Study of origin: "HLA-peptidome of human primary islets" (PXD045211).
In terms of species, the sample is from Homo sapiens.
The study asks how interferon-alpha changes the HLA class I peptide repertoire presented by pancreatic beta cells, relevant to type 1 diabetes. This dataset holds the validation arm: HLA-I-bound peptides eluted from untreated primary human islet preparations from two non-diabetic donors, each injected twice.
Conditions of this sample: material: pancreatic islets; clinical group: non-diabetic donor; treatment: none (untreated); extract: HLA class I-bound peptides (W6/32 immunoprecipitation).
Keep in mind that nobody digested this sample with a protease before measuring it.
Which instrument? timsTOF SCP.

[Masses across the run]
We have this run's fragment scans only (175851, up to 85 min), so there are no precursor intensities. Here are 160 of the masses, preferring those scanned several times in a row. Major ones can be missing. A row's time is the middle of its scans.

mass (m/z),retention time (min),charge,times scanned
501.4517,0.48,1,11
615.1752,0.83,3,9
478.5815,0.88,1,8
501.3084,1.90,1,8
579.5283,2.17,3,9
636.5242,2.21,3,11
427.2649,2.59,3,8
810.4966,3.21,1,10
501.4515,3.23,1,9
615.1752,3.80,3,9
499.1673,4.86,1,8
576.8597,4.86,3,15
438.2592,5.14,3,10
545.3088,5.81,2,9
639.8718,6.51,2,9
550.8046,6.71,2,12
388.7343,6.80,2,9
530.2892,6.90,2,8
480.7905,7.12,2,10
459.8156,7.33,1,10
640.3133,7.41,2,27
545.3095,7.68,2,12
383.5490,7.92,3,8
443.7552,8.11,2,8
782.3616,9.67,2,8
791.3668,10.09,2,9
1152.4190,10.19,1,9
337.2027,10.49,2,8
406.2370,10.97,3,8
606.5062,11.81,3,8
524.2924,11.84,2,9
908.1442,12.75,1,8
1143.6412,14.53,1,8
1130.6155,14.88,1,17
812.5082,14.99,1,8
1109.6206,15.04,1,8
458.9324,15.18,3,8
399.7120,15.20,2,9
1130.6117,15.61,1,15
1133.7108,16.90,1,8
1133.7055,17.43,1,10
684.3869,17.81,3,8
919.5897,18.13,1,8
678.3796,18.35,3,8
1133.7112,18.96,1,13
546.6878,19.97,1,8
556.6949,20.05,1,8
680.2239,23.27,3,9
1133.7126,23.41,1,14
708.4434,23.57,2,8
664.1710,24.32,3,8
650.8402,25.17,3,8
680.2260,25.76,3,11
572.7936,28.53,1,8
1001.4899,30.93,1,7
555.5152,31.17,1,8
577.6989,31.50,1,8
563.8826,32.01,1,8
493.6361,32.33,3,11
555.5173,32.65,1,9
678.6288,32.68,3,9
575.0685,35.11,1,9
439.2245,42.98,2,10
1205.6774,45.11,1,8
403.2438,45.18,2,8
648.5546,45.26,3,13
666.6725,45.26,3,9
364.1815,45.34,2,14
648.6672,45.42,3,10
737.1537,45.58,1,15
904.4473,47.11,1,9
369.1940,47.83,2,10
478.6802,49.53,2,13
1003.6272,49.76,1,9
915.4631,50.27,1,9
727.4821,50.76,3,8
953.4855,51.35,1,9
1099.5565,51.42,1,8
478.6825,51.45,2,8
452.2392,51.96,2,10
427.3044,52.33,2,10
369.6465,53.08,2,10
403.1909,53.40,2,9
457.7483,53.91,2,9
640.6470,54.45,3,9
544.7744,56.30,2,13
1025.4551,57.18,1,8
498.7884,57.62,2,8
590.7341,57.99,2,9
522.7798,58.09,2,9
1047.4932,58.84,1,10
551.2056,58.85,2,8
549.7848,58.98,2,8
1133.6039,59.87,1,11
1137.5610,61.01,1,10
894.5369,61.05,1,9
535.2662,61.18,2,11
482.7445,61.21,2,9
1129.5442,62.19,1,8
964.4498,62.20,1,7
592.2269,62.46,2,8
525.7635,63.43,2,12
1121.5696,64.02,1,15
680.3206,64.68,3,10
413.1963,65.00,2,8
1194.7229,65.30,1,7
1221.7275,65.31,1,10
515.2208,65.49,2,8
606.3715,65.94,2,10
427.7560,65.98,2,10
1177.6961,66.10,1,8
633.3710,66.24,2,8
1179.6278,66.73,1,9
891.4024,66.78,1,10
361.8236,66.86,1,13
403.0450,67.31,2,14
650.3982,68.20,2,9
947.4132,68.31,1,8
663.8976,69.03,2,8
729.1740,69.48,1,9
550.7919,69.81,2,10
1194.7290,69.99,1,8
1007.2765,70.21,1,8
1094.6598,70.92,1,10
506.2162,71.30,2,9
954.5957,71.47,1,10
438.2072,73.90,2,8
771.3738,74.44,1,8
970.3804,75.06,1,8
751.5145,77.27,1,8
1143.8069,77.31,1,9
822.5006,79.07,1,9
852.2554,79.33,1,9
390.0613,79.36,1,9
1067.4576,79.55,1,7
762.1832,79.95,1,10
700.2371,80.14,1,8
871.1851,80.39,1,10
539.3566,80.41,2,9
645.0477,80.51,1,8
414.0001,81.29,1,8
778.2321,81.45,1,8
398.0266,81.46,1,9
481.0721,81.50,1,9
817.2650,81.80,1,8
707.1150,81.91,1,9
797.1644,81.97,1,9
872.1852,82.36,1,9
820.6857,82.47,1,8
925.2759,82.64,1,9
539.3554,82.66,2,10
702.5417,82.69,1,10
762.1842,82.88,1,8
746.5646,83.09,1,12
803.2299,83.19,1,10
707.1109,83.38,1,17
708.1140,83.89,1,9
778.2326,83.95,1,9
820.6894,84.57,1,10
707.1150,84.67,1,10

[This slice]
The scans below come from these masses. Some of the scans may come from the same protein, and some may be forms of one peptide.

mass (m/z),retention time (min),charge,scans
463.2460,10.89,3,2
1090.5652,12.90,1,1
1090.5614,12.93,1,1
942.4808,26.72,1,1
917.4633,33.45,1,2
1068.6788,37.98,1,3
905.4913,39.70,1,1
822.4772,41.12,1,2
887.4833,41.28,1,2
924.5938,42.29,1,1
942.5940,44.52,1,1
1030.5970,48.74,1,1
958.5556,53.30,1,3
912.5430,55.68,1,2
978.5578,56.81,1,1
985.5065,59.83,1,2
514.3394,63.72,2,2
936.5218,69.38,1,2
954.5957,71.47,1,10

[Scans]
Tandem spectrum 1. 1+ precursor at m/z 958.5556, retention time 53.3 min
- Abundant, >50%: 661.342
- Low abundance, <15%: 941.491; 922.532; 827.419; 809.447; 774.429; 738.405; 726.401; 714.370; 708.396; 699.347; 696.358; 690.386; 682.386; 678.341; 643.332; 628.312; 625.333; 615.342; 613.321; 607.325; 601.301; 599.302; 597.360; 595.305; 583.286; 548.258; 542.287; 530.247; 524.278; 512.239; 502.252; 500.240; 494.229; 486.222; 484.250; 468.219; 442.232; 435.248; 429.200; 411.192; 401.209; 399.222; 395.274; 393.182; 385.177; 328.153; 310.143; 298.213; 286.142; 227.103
Labelled peaks: 435.248 = y4, 661.342 = y6, 774.429 = y7, 298.213 = b3, 395.274 = b4, 726.401 = b7, 643.332 = y6-H2O, 708.396 = b7-H2O, 809.447 = b8-H2O, 227.103 = PE internal, 310.143 = PET-H2O internal, 328.153 = PET internal, 429.200 = PETT internal, 530.247 = PETTT internal
Top hit: ALIPETTTL
P(correct): 85%
Could also be: ALLIEEGTI 10%
Source protein: Chemokine-like factor (CKLF, Q9UBR5)

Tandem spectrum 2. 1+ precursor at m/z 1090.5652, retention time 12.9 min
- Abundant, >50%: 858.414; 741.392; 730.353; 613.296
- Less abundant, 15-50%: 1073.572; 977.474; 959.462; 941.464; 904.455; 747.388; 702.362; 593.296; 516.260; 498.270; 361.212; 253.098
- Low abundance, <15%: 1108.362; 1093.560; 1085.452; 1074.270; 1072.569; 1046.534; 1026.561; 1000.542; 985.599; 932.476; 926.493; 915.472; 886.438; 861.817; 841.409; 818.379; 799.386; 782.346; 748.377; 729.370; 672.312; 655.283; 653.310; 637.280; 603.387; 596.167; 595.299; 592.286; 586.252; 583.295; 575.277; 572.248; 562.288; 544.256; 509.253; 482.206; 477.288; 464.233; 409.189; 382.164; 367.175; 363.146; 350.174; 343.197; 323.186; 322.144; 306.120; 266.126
Labelled peaks: 361.212 = y3, 498.270 = y4, 613.296 = y5, 741.392 = y6, 904.455 = y7, 350.174 = b3, 593.296 = b5, 730.353 = b6, 858.414 = b7, 959.462 = b8, 343.197 = y3-H2O, 886.438 = y7-H2O, 702.362 = a6, 253.098 = DH internal, 266.126 = HQ internal, 367.175 = HQT internal, 482.206 = DHQT internal, 509.253 = KDHQ internal, 544.256 = YKDH internal
Top hit: SVYKDHQTI
P(correct): 99%
Source protein: DNA replication licensing factor MCM3 (MCM3, P25205)

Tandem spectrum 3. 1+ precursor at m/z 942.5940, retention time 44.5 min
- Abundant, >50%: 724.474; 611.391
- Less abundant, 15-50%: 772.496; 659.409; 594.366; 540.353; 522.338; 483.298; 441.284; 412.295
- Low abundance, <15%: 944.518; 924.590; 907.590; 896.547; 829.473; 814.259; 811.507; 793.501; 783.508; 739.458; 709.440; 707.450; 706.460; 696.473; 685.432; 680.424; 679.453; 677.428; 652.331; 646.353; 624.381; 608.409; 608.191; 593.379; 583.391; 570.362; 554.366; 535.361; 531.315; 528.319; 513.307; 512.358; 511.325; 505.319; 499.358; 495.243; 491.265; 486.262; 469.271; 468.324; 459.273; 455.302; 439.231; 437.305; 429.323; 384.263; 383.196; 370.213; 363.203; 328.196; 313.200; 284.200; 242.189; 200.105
Labelled peaks: 531.315 = y5, 659.409 = y6, 772.496 = y7, 284.200 = b3, 412.295 = b4, 540.353 = b5, 611.391 = b6, 724.474 = b7, 811.507 = b8, 513.307 = y5-H2O, 522.338 = b5-H2O, 593.379 = b6-H2O, 594.366 = b6-NH3, 706.460 = b7-H2O, 707.450 = b7-NH3, 793.501 = b8-H2O, 512.358 = a5, 583.391 = a6, 696.473 = a7, 783.508 = a8, 924.590 = prec-H2O, 200.105 = QA internal, 242.189 = LK internal, 328.196 = KQA internal, 441.284 = LKQA internal
Top hit: GLLKQAISI
P(correct): 99%
Source protein: BLOC-1-related complex subunit 8 (BORCS8, Q96FH0)

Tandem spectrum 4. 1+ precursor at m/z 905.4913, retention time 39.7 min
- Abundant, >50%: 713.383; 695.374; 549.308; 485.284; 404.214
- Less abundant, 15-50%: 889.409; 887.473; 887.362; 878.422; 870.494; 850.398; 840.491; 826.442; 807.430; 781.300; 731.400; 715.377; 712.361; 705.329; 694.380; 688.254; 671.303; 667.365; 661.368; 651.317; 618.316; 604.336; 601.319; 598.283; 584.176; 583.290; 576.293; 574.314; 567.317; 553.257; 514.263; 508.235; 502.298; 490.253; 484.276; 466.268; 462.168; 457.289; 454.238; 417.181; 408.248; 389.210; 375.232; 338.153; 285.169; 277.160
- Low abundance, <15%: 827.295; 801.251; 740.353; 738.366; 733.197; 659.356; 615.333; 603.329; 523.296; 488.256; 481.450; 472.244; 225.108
Labelled peaks: 404.214 = y4, 604.336 = y6, 389.210 = b4, 502.298 = b5, 603.329 = b6, 731.400 = b7, 484.276 = b5-H2O, 713.383 = b7-H2O, 887.473 = prec-H2O
Top hit: TLSSITQGV
P(correct): 90%
Source protein: CREB-regulated transcription coactivator 2 (CRTC2, Q53ET0)

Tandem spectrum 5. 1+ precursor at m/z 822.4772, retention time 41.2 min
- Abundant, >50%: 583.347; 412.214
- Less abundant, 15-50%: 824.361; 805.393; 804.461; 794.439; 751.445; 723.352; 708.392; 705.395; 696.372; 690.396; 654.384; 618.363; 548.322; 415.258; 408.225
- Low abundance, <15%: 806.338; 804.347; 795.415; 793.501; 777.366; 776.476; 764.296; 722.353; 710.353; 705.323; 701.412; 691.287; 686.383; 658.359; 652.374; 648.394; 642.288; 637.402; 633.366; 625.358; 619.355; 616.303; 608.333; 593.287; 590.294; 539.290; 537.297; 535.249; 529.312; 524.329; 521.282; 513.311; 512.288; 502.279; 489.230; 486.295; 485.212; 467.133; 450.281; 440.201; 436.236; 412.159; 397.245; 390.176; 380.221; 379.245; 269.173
Labelled peaks: 415.258 = y4, 486.295 = y5, 583.347 = y6, 654.384 = y7, 408.225 = b5, 618.363 = b7, 705.395 = b8, 397.245 = y4-H2O, 804.461 = prec-H2O
Top hit: APAPAPLSV
P(correct): 99%
Source protein: BCL-6 corepressor-like protein 1 (BCORL1, Q5H9F3)

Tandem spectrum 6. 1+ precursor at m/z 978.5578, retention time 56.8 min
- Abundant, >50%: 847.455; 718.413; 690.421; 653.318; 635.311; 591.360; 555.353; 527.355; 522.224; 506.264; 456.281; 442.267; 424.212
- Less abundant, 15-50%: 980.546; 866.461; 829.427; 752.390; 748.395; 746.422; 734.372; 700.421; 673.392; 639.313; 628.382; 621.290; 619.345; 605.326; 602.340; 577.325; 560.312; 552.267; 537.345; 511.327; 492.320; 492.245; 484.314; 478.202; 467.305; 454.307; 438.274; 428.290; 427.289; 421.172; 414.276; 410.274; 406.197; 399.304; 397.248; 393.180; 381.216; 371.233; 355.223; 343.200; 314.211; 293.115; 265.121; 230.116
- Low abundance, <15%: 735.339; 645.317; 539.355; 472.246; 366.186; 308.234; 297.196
Labelled peaks: 424.212 = y3, 552.267 = y5, 653.318 = y6, 752.390 = y7, 427.289 = b4, 484.314 = b5, 555.353 = b6, 718.413 = b7, 847.455 = b8, 406.197 = y3-H2O, 635.311 = y6-H2O, 734.372 = y7-H2O, 537.345 = b6-H2O, 399.304 = a4, 527.355 = a6, 690.421 = a7, 230.116 = TGA internal, 314.211 = LVT internal, 371.233 = LVTG internal, 393.180 = TGAY internal, 421.172 = GAYE internal
Top hit: LLVTGAYEI
P(correct): 99%
Source protein: Transmembrane emp24 domain-containing protein 10 (TMED10, P49755)

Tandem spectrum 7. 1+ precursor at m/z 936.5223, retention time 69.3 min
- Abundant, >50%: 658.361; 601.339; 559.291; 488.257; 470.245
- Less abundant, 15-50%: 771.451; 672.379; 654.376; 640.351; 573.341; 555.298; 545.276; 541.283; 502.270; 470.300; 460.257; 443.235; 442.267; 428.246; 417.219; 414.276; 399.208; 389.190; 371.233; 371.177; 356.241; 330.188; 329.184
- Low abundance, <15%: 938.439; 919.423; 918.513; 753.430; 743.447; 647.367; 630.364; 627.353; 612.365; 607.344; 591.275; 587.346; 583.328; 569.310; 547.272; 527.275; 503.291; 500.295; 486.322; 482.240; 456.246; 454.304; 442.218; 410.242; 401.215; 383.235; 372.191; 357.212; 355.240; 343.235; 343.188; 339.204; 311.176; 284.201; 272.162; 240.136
Labelled peaks: 607.344 = y6, 330.188 = b3, 417.219 = b4, 488.257 = b5, 601.339 = b6, 658.361 = b7, 771.451 = b8, 399.208 = b4-H2O, 470.245 = b5-H2O, 583.328 = b6-H2O, 640.351 = b7-H2O, 753.430 = b8-H2O, 460.257 = a5, 573.341 = a6, 630.364 = a7, 743.447 = a8, 918.513 = prec-H2O, 272.162 = SAI internal, 284.201 = IGI internal, 329.184 = SAIG internal, 355.240 = AIGI internal, 357.212 = VVSA internal, 371.233 = VSAI internal
Top hit: MVVSAIGIF
P(correct): 95%
Source protein: Ribosome-binding protein 1 (RRBP1, Q9P2E9)

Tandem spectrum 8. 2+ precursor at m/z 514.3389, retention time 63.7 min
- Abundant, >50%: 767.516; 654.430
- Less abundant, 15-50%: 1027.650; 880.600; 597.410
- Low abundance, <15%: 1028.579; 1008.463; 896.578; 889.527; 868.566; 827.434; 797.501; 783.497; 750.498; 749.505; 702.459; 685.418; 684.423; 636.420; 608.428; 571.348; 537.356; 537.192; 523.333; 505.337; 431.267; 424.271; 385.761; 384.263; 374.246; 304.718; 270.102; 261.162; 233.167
Labelled peaks: 597.410 = y5, 654.430 = y6, 767.516 = y7, 384.263 = y7++, 880.600 = y8, 261.162 = b2, 374.246 = b3, 431.267 = b4, 684.423 = b6, 797.501 = b7, 896.578 = b8, 750.498 = y7-NH3, 233.167 = a2, 505.337 = prec-H2O++, 424.271 = LGPR internal
Top hit: FLLGPRLVL
P(correct): 99%
Source protein: Transmembrane emp24 domain-containing protein 10 (TMED10, P49755)

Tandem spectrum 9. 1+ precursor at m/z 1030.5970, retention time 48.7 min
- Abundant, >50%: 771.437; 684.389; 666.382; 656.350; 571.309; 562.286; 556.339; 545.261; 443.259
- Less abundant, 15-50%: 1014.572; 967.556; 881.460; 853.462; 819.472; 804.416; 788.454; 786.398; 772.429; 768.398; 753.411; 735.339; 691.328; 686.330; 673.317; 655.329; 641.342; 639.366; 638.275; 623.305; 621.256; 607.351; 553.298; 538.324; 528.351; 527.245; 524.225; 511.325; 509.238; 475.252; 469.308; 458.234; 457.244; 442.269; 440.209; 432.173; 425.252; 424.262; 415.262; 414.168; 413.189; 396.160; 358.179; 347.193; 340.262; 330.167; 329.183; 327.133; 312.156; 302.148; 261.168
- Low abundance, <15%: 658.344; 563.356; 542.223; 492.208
Labelled peaks: 347.193 = y3, 475.252 = y4, 562.286 = y5, 691.328 = y6, 804.416 = y7, 340.262 = b3, 469.308 = b4, 556.339 = b5, 684.389 = b6, 771.437 = b7, 329.183 = y3-H2O, 457.244 = y4-H2O, 458.234 = y4-NH3, 545.261 = y5-NH3, 673.317 = y6-H2O, 786.398 = y7-H2O, 538.324 = b5-H2O, 666.382 = b6-H2O, 753.411 = b7-H2O, 881.460 = b8-H2O, 312.156 = LES-H2O internal, 330.167 = LES internal, 432.173 = ESQS internal, 443.259 = LLES internal, 772.429 = b7 isotope
Top hit: LLLESQSQL
P(correct): 99%
Source protein: Ribosome-binding protein 1 (RRBP1, Q9P2E9)

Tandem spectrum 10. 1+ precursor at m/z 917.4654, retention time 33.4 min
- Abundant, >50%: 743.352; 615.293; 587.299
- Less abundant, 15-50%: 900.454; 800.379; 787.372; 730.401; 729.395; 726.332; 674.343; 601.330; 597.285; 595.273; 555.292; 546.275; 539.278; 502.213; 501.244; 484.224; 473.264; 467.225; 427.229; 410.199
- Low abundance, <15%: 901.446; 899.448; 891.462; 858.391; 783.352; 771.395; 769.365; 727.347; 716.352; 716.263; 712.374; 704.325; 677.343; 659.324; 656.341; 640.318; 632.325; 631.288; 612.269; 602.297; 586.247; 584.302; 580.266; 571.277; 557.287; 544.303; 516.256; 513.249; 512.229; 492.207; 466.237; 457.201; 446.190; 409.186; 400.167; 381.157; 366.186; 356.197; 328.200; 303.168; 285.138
Labelled peaks: 303.168 = y3, 473.264 = y5, 544.303 = y6, 601.330 = y7, 729.395 = y8, 502.213 = b6, 615.293 = b7, 743.352 = b8, 800.379 = b9, 584.302 = y7-NH3, 712.374 = y8-NH3, 597.285 = b7-H2O, 726.332 = b8-NH3, 783.352 = b9-NH3, 587.299 = a7, 899.448 = prec-H2O, 900.454 = prec-NH3, 356.197 = GIQG internal, 727.347 = b8-NH3 isotope, 901.446 = prec-NH3 isotope
Top hit: GMQGAGIQGV
P(correct): 99%
Source protein: Cleavage stimulation factor subunit 2 tau variant (CSTF2T, Q9H0L4)

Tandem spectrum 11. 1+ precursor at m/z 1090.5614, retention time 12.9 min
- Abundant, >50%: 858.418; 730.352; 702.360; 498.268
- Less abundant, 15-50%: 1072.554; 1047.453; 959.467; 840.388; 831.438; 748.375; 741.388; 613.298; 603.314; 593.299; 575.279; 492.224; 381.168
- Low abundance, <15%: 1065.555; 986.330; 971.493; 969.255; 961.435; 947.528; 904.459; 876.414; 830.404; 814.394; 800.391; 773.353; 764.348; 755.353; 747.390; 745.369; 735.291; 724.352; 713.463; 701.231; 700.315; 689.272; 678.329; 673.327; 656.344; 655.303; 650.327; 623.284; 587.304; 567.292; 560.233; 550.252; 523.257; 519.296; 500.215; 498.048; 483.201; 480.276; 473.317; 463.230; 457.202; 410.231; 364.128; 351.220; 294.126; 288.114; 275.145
Same precursor as scan 2 and at about the same time. The peaks in common include scan 2's b5, b6, b7, b8, y4, y5, y6 and y7.
Labelled peaks: 498.268 = y4, 613.298 = y5, 741.388 = y6, 904.459 = y7, 593.299 = b5, 730.352 = b6, 858.418 = b7, 959.467 = b8, 575.279 = b5-H2O, 702.360 = a6, 1072.554 = prec-H2O
Top hit: SVYKDHQTI
P(correct): 99%
Source protein: DNA replication licensing factor MCM3 (MCM3, P25205)

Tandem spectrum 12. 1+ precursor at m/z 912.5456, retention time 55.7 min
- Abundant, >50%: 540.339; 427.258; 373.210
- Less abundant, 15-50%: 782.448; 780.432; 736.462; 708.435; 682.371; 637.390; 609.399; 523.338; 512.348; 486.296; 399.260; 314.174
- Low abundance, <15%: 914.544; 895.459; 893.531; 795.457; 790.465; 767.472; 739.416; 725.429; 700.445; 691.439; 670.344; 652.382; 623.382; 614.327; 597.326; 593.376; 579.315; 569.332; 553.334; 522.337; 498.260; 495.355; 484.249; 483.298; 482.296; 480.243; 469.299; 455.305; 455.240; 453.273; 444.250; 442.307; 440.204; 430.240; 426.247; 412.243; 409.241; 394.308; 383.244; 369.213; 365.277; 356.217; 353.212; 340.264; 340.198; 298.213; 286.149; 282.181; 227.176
Labelled peaks: 373.210 = y4, 486.296 = y5, 227.176 = b2, 298.213 = b3, 427.258 = b4, 540.339 = b5, 637.390 = b6, 708.435 = b7, 795.457 = b8, 597.326 = y6-H2O, 409.241 = b4-H2O, 522.337 = b5-H2O, 399.260 = a4, 512.348 = a5, 609.399 = a6, 767.472 = a8, 282.181 = LPA internal, 314.174 = LAE internal, 369.213 = LPAS internal
Top hit: LLAELPASV
P(correct): 99%
Source protein: Flotillin-2 (FLOT2, Q14254)

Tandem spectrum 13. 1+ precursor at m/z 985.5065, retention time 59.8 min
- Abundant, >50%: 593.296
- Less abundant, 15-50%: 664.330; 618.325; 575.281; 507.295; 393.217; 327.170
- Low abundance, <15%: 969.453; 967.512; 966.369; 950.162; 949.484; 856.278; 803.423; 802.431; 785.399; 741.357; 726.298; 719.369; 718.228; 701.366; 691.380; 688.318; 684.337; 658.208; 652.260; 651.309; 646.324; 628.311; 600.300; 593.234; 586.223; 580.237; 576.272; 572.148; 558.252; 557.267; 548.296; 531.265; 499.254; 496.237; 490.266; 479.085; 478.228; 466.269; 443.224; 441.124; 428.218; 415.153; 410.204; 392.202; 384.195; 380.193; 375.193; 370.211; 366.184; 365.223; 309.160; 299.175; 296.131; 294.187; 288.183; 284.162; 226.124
Labelled peaks: 496.237 = y4, 593.296 = y5, 664.330 = y6, 393.217 = b4, 490.266 = b5, 618.325 = b6, 719.369 = b7, 478.228 = y4-H2O, 575.281 = y5-H2O, 576.272 = y5-NH3, 646.324 = y6-H2O, 375.193 = b4-H2O, 600.300 = b6-H2O, 701.366 = b7-H2O, 802.431 = b8-H2O, 294.187 = a3, 365.223 = a4, 691.380 = a7, 967.512 = prec-H2O, 309.160 = PQT-H2O internal, 327.170 = PQT internal, 428.218 = PQTT internal, 507.295 = PIAPQ internal, 803.423 = b8-H2O isotope
Top hit: [Gln->pyro-Glu]-QPIAPQTTF
P(correct): 99%
Source protein: Cell division cycle and apoptosis regulator protein 1 (CCAR1, Q8IX12)

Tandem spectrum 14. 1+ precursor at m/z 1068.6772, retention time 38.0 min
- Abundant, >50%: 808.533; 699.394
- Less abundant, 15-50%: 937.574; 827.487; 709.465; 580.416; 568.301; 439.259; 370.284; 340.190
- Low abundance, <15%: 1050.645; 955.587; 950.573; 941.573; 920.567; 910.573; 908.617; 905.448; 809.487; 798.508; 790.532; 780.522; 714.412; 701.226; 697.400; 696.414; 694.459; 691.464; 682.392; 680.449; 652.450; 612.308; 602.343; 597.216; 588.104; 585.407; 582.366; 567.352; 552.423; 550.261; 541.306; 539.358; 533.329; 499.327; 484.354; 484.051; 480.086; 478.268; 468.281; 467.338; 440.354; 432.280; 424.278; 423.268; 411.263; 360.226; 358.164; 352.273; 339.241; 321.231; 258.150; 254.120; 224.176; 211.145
Labelled peaks: 602.343 = y5, 699.394 = y6, 827.487 = y7, 370.284 = b3, 467.338 = b4, 580.416 = b5, 709.465 = b6, 808.533 = b7, 937.574 = b8, 809.487 = y7-H2O, 691.464 = b6-H2O, 790.532 = b7-H2O, 920.567 = b8-NH3, 552.423 = a5, 1050.645 = prec-H2O, 211.145 = PL internal, 339.241 = LKP internal, 340.190 = PLE internal, 358.164 = EVE internal, 439.259 = PLEV internal, 468.281 = KPLE internal, 568.301 = PLEVE internal
Top hit: KLKPLEVEL
P(correct): 99%
Source protein: Transmembrane emp24 domain-containing protein 10 (TMED10, P49755)

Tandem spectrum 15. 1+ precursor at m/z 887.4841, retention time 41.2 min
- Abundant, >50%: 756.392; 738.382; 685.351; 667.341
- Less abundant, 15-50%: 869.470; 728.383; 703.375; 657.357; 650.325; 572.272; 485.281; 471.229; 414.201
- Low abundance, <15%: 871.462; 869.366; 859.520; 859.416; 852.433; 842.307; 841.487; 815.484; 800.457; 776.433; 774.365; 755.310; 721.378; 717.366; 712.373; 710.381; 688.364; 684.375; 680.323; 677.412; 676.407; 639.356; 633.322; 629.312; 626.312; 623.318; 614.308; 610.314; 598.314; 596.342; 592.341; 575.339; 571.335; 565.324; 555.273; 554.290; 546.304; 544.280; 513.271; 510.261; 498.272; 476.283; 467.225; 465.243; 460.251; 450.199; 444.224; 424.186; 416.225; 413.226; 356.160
Labelled peaks: 575.339 = y6, 800.457 = y8, 414.201 = b4, 471.229 = b5, 572.272 = b6, 685.351 = b7, 756.392 = b8, 667.341 = b7-H2O, 738.382 = b8-H2O, 544.280 = a6, 657.357 = a7, 869.470 = prec-H2O, 598.314 = PQTGTL internal
Top hit: SPQTGTLAL
P(correct): 99%
Source protein: BCL-6 corepressor-like protein 1 (BCORL1, Q5H9F3)

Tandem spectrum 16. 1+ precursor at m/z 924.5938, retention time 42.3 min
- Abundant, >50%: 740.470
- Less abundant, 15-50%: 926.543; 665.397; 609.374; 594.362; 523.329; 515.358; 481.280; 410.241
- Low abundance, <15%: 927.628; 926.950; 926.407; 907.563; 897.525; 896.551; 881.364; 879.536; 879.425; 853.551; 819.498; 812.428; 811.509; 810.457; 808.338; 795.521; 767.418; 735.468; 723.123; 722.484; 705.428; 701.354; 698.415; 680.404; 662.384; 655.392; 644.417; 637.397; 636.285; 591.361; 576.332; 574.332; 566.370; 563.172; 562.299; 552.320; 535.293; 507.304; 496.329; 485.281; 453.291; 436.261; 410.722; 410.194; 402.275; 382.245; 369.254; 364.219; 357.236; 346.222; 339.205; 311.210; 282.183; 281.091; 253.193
Labelled peaks: 402.275 = y4, 515.358 = y5, 740.470 = y7, 853.551 = y8, 282.183 = b3, 410.241 = b4, 523.329 = b5, 594.362 = b6, 665.397 = b7, 382.245 = a4, 566.370 = a6, 637.397 = a7, 907.563 = prec-NH3, 339.205 = LPQ internal, 481.280 = PQIAA internal, 609.374 = PQIAAK internal
Top hit: ALPQIAAKI
P(correct): 99%
Source protein: Flotillin-2 (FLOT2, Q14254)

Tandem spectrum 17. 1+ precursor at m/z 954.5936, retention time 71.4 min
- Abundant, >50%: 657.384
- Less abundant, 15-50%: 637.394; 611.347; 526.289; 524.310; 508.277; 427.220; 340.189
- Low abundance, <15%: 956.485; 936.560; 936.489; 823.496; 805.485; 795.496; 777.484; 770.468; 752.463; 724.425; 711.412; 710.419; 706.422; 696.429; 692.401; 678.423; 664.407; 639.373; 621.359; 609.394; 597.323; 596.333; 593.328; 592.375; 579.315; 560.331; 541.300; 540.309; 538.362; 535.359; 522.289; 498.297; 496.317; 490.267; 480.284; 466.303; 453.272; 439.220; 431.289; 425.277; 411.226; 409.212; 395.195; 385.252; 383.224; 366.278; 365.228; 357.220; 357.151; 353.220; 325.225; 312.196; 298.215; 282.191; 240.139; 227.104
Labelled peaks: 431.289 = y4, 560.331 = y5, 657.384 = y6, 770.468 = y7, 298.215 = b3, 524.310 = b5, 637.394 = b6, 724.425 = b7, 823.496 = b8, 639.373 = y6-H2O, 752.463 = y7-H2O, 706.422 = b7-H2O, 805.485 = b8-H2O, 496.317 = a5, 609.394 = a6, 696.429 = a7, 795.496 = a8, 227.104 = PE internal, 340.189 = LPE internal, 427.220 = PELS internal, 453.272 = LLPE internal, 526.289 = PELSV internal
Top hit: ALLPELSVL
P(correct): 99%
Source protein: Ribosome-binding protein 1 (RRBP1, Q9P2E9)

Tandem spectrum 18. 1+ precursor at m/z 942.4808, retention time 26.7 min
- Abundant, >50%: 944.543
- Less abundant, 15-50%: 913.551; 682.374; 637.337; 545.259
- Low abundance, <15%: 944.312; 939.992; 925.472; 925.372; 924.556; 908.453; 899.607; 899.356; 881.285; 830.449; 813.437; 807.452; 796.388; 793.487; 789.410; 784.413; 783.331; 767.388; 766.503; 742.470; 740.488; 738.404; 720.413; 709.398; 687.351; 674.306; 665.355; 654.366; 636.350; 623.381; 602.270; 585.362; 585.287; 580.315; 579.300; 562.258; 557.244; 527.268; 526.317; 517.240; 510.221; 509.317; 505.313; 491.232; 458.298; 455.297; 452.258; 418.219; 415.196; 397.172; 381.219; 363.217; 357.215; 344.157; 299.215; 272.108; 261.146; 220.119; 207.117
Labelled peaks: 381.219 = y3, 452.258 = y4, 580.315 = y5, 637.337 = y6, 784.413 = y7, 491.232 = b5, 562.258 = b6, 796.388 = b8, 767.388 = y7-NH3, 925.472 = prec-NH3
Top hit: SAFGQAFSK
P(correct): 95%
Source protein: TELO2-interacting protein 2 (TTI2, Q6NXR4)

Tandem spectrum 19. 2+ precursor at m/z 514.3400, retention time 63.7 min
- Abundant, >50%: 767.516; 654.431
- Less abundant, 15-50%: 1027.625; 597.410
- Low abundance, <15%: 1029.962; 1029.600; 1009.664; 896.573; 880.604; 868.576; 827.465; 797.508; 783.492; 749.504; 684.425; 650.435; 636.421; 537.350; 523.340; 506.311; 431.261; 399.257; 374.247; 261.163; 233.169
The same precursor as scan 8 and at about the same time. Shared peaks include scan 8's b4, b6, b7, b8, y5, y6, y7 and y8.
Labelled peaks: 597.410 = y5, 654.431 = y6, 767.516 = y7, 880.604 = y8, 261.163 = b2, 374.247 = b3, 431.261 = b4, 684.425 = b6, 797.508 = b7, 399.257 = b7++, 896.573 = b8, 233.169 = a2, 868.576 = a8
Top hit: FLLGPRLVL
P(correct): 99%
Source protein: Transmembrane emp24 domain-containing protein 10 (TMED10, P49755)

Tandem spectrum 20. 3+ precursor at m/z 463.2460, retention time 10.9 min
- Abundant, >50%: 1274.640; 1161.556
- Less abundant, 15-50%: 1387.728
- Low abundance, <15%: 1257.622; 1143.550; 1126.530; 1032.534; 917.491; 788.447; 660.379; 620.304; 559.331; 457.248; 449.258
Labelled peaks: 559.331 = y4, 660.379 = y5, 788.447 = y6, 917.491 = y7, 1032.534 = y8, 1161.556 = y9, 1274.640 = y10, 1143.550 = y9-H2O, 1257.622 = y10-NH3, 457.248 = prec-H2O+++, 1387.728 = prec
Top hit: ILEDEQTQRQK
P(correct): 99%
Source protein: Ribosome-binding protein 1 (RRBP1, Q9P2E9)

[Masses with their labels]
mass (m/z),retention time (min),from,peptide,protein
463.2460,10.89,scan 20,ILEDEQTQRQK,RRBP1
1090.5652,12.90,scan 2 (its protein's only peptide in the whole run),SVYKDHQTI,MCM3 (rests on one peptide)
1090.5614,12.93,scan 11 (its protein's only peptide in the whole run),SVYKDHQTI,MCM3 (rests on one peptide)
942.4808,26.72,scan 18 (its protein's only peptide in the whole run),SAFGQAFSK,TTI2 (rests on one peptide)
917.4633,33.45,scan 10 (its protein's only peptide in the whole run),GMQGAGIQGV,CSTF2T (rests on one peptide)
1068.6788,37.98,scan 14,KLKPLEVEL,TMED10
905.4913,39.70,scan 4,TLSSITQGV,CRTC2
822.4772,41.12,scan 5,APAPAPLSV,BCORL1
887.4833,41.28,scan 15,SPQTGTLAL,BCORL1
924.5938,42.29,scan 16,ALPQIAAKI,FLOT2
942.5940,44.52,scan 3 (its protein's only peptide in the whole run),GLLKQAISI,BORCS8 (rests on one peptide)
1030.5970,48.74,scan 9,LLLESQSQL,RRBP1
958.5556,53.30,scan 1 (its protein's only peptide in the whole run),ALIPETTTL,CKLF (rests on one peptide)
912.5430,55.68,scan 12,LLAELPASV,FLOT2
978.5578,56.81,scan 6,LLVTGAYEI,TMED10
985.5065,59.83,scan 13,[Gln->pyro-Glu]-QPIAPQTTF,CCAR1
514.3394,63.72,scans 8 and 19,FLLGPRLVL,TMED10
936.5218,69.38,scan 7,MVVSAIGIF,RRBP1
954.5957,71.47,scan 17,ALLPELSVL,RRBP1

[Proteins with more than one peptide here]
- Scans 5 and 15: 2 peptides of BCL-6 corepressor-like protein 1 (BCORL1, Q5H9F3). These scans cover residues 299-307 and 927-935 of its 1785 residues.
- Scans 6, 8, 14 and 19: 3 peptides of Transmembrane emp24 domain-containing protein 10 (TMED10, P49755). These scans cover residues 22-30, 52-60 and 143-151 of its 219 residues.
- Scans 7, 9, 17 and 20: 4 peptides of Ribosome-binding protein 1 (RRBP1, Q9P2E9). These scans cover residues 18-26, 1069-1077, 1229-1237 and 1300-1310 of its 1410 residues.
- Scans 12 and 16: 2 peptides of Flotillin-2 (FLOT2, Q14254). These scans cover residues 363-371 and 398-406 of its 428 residues.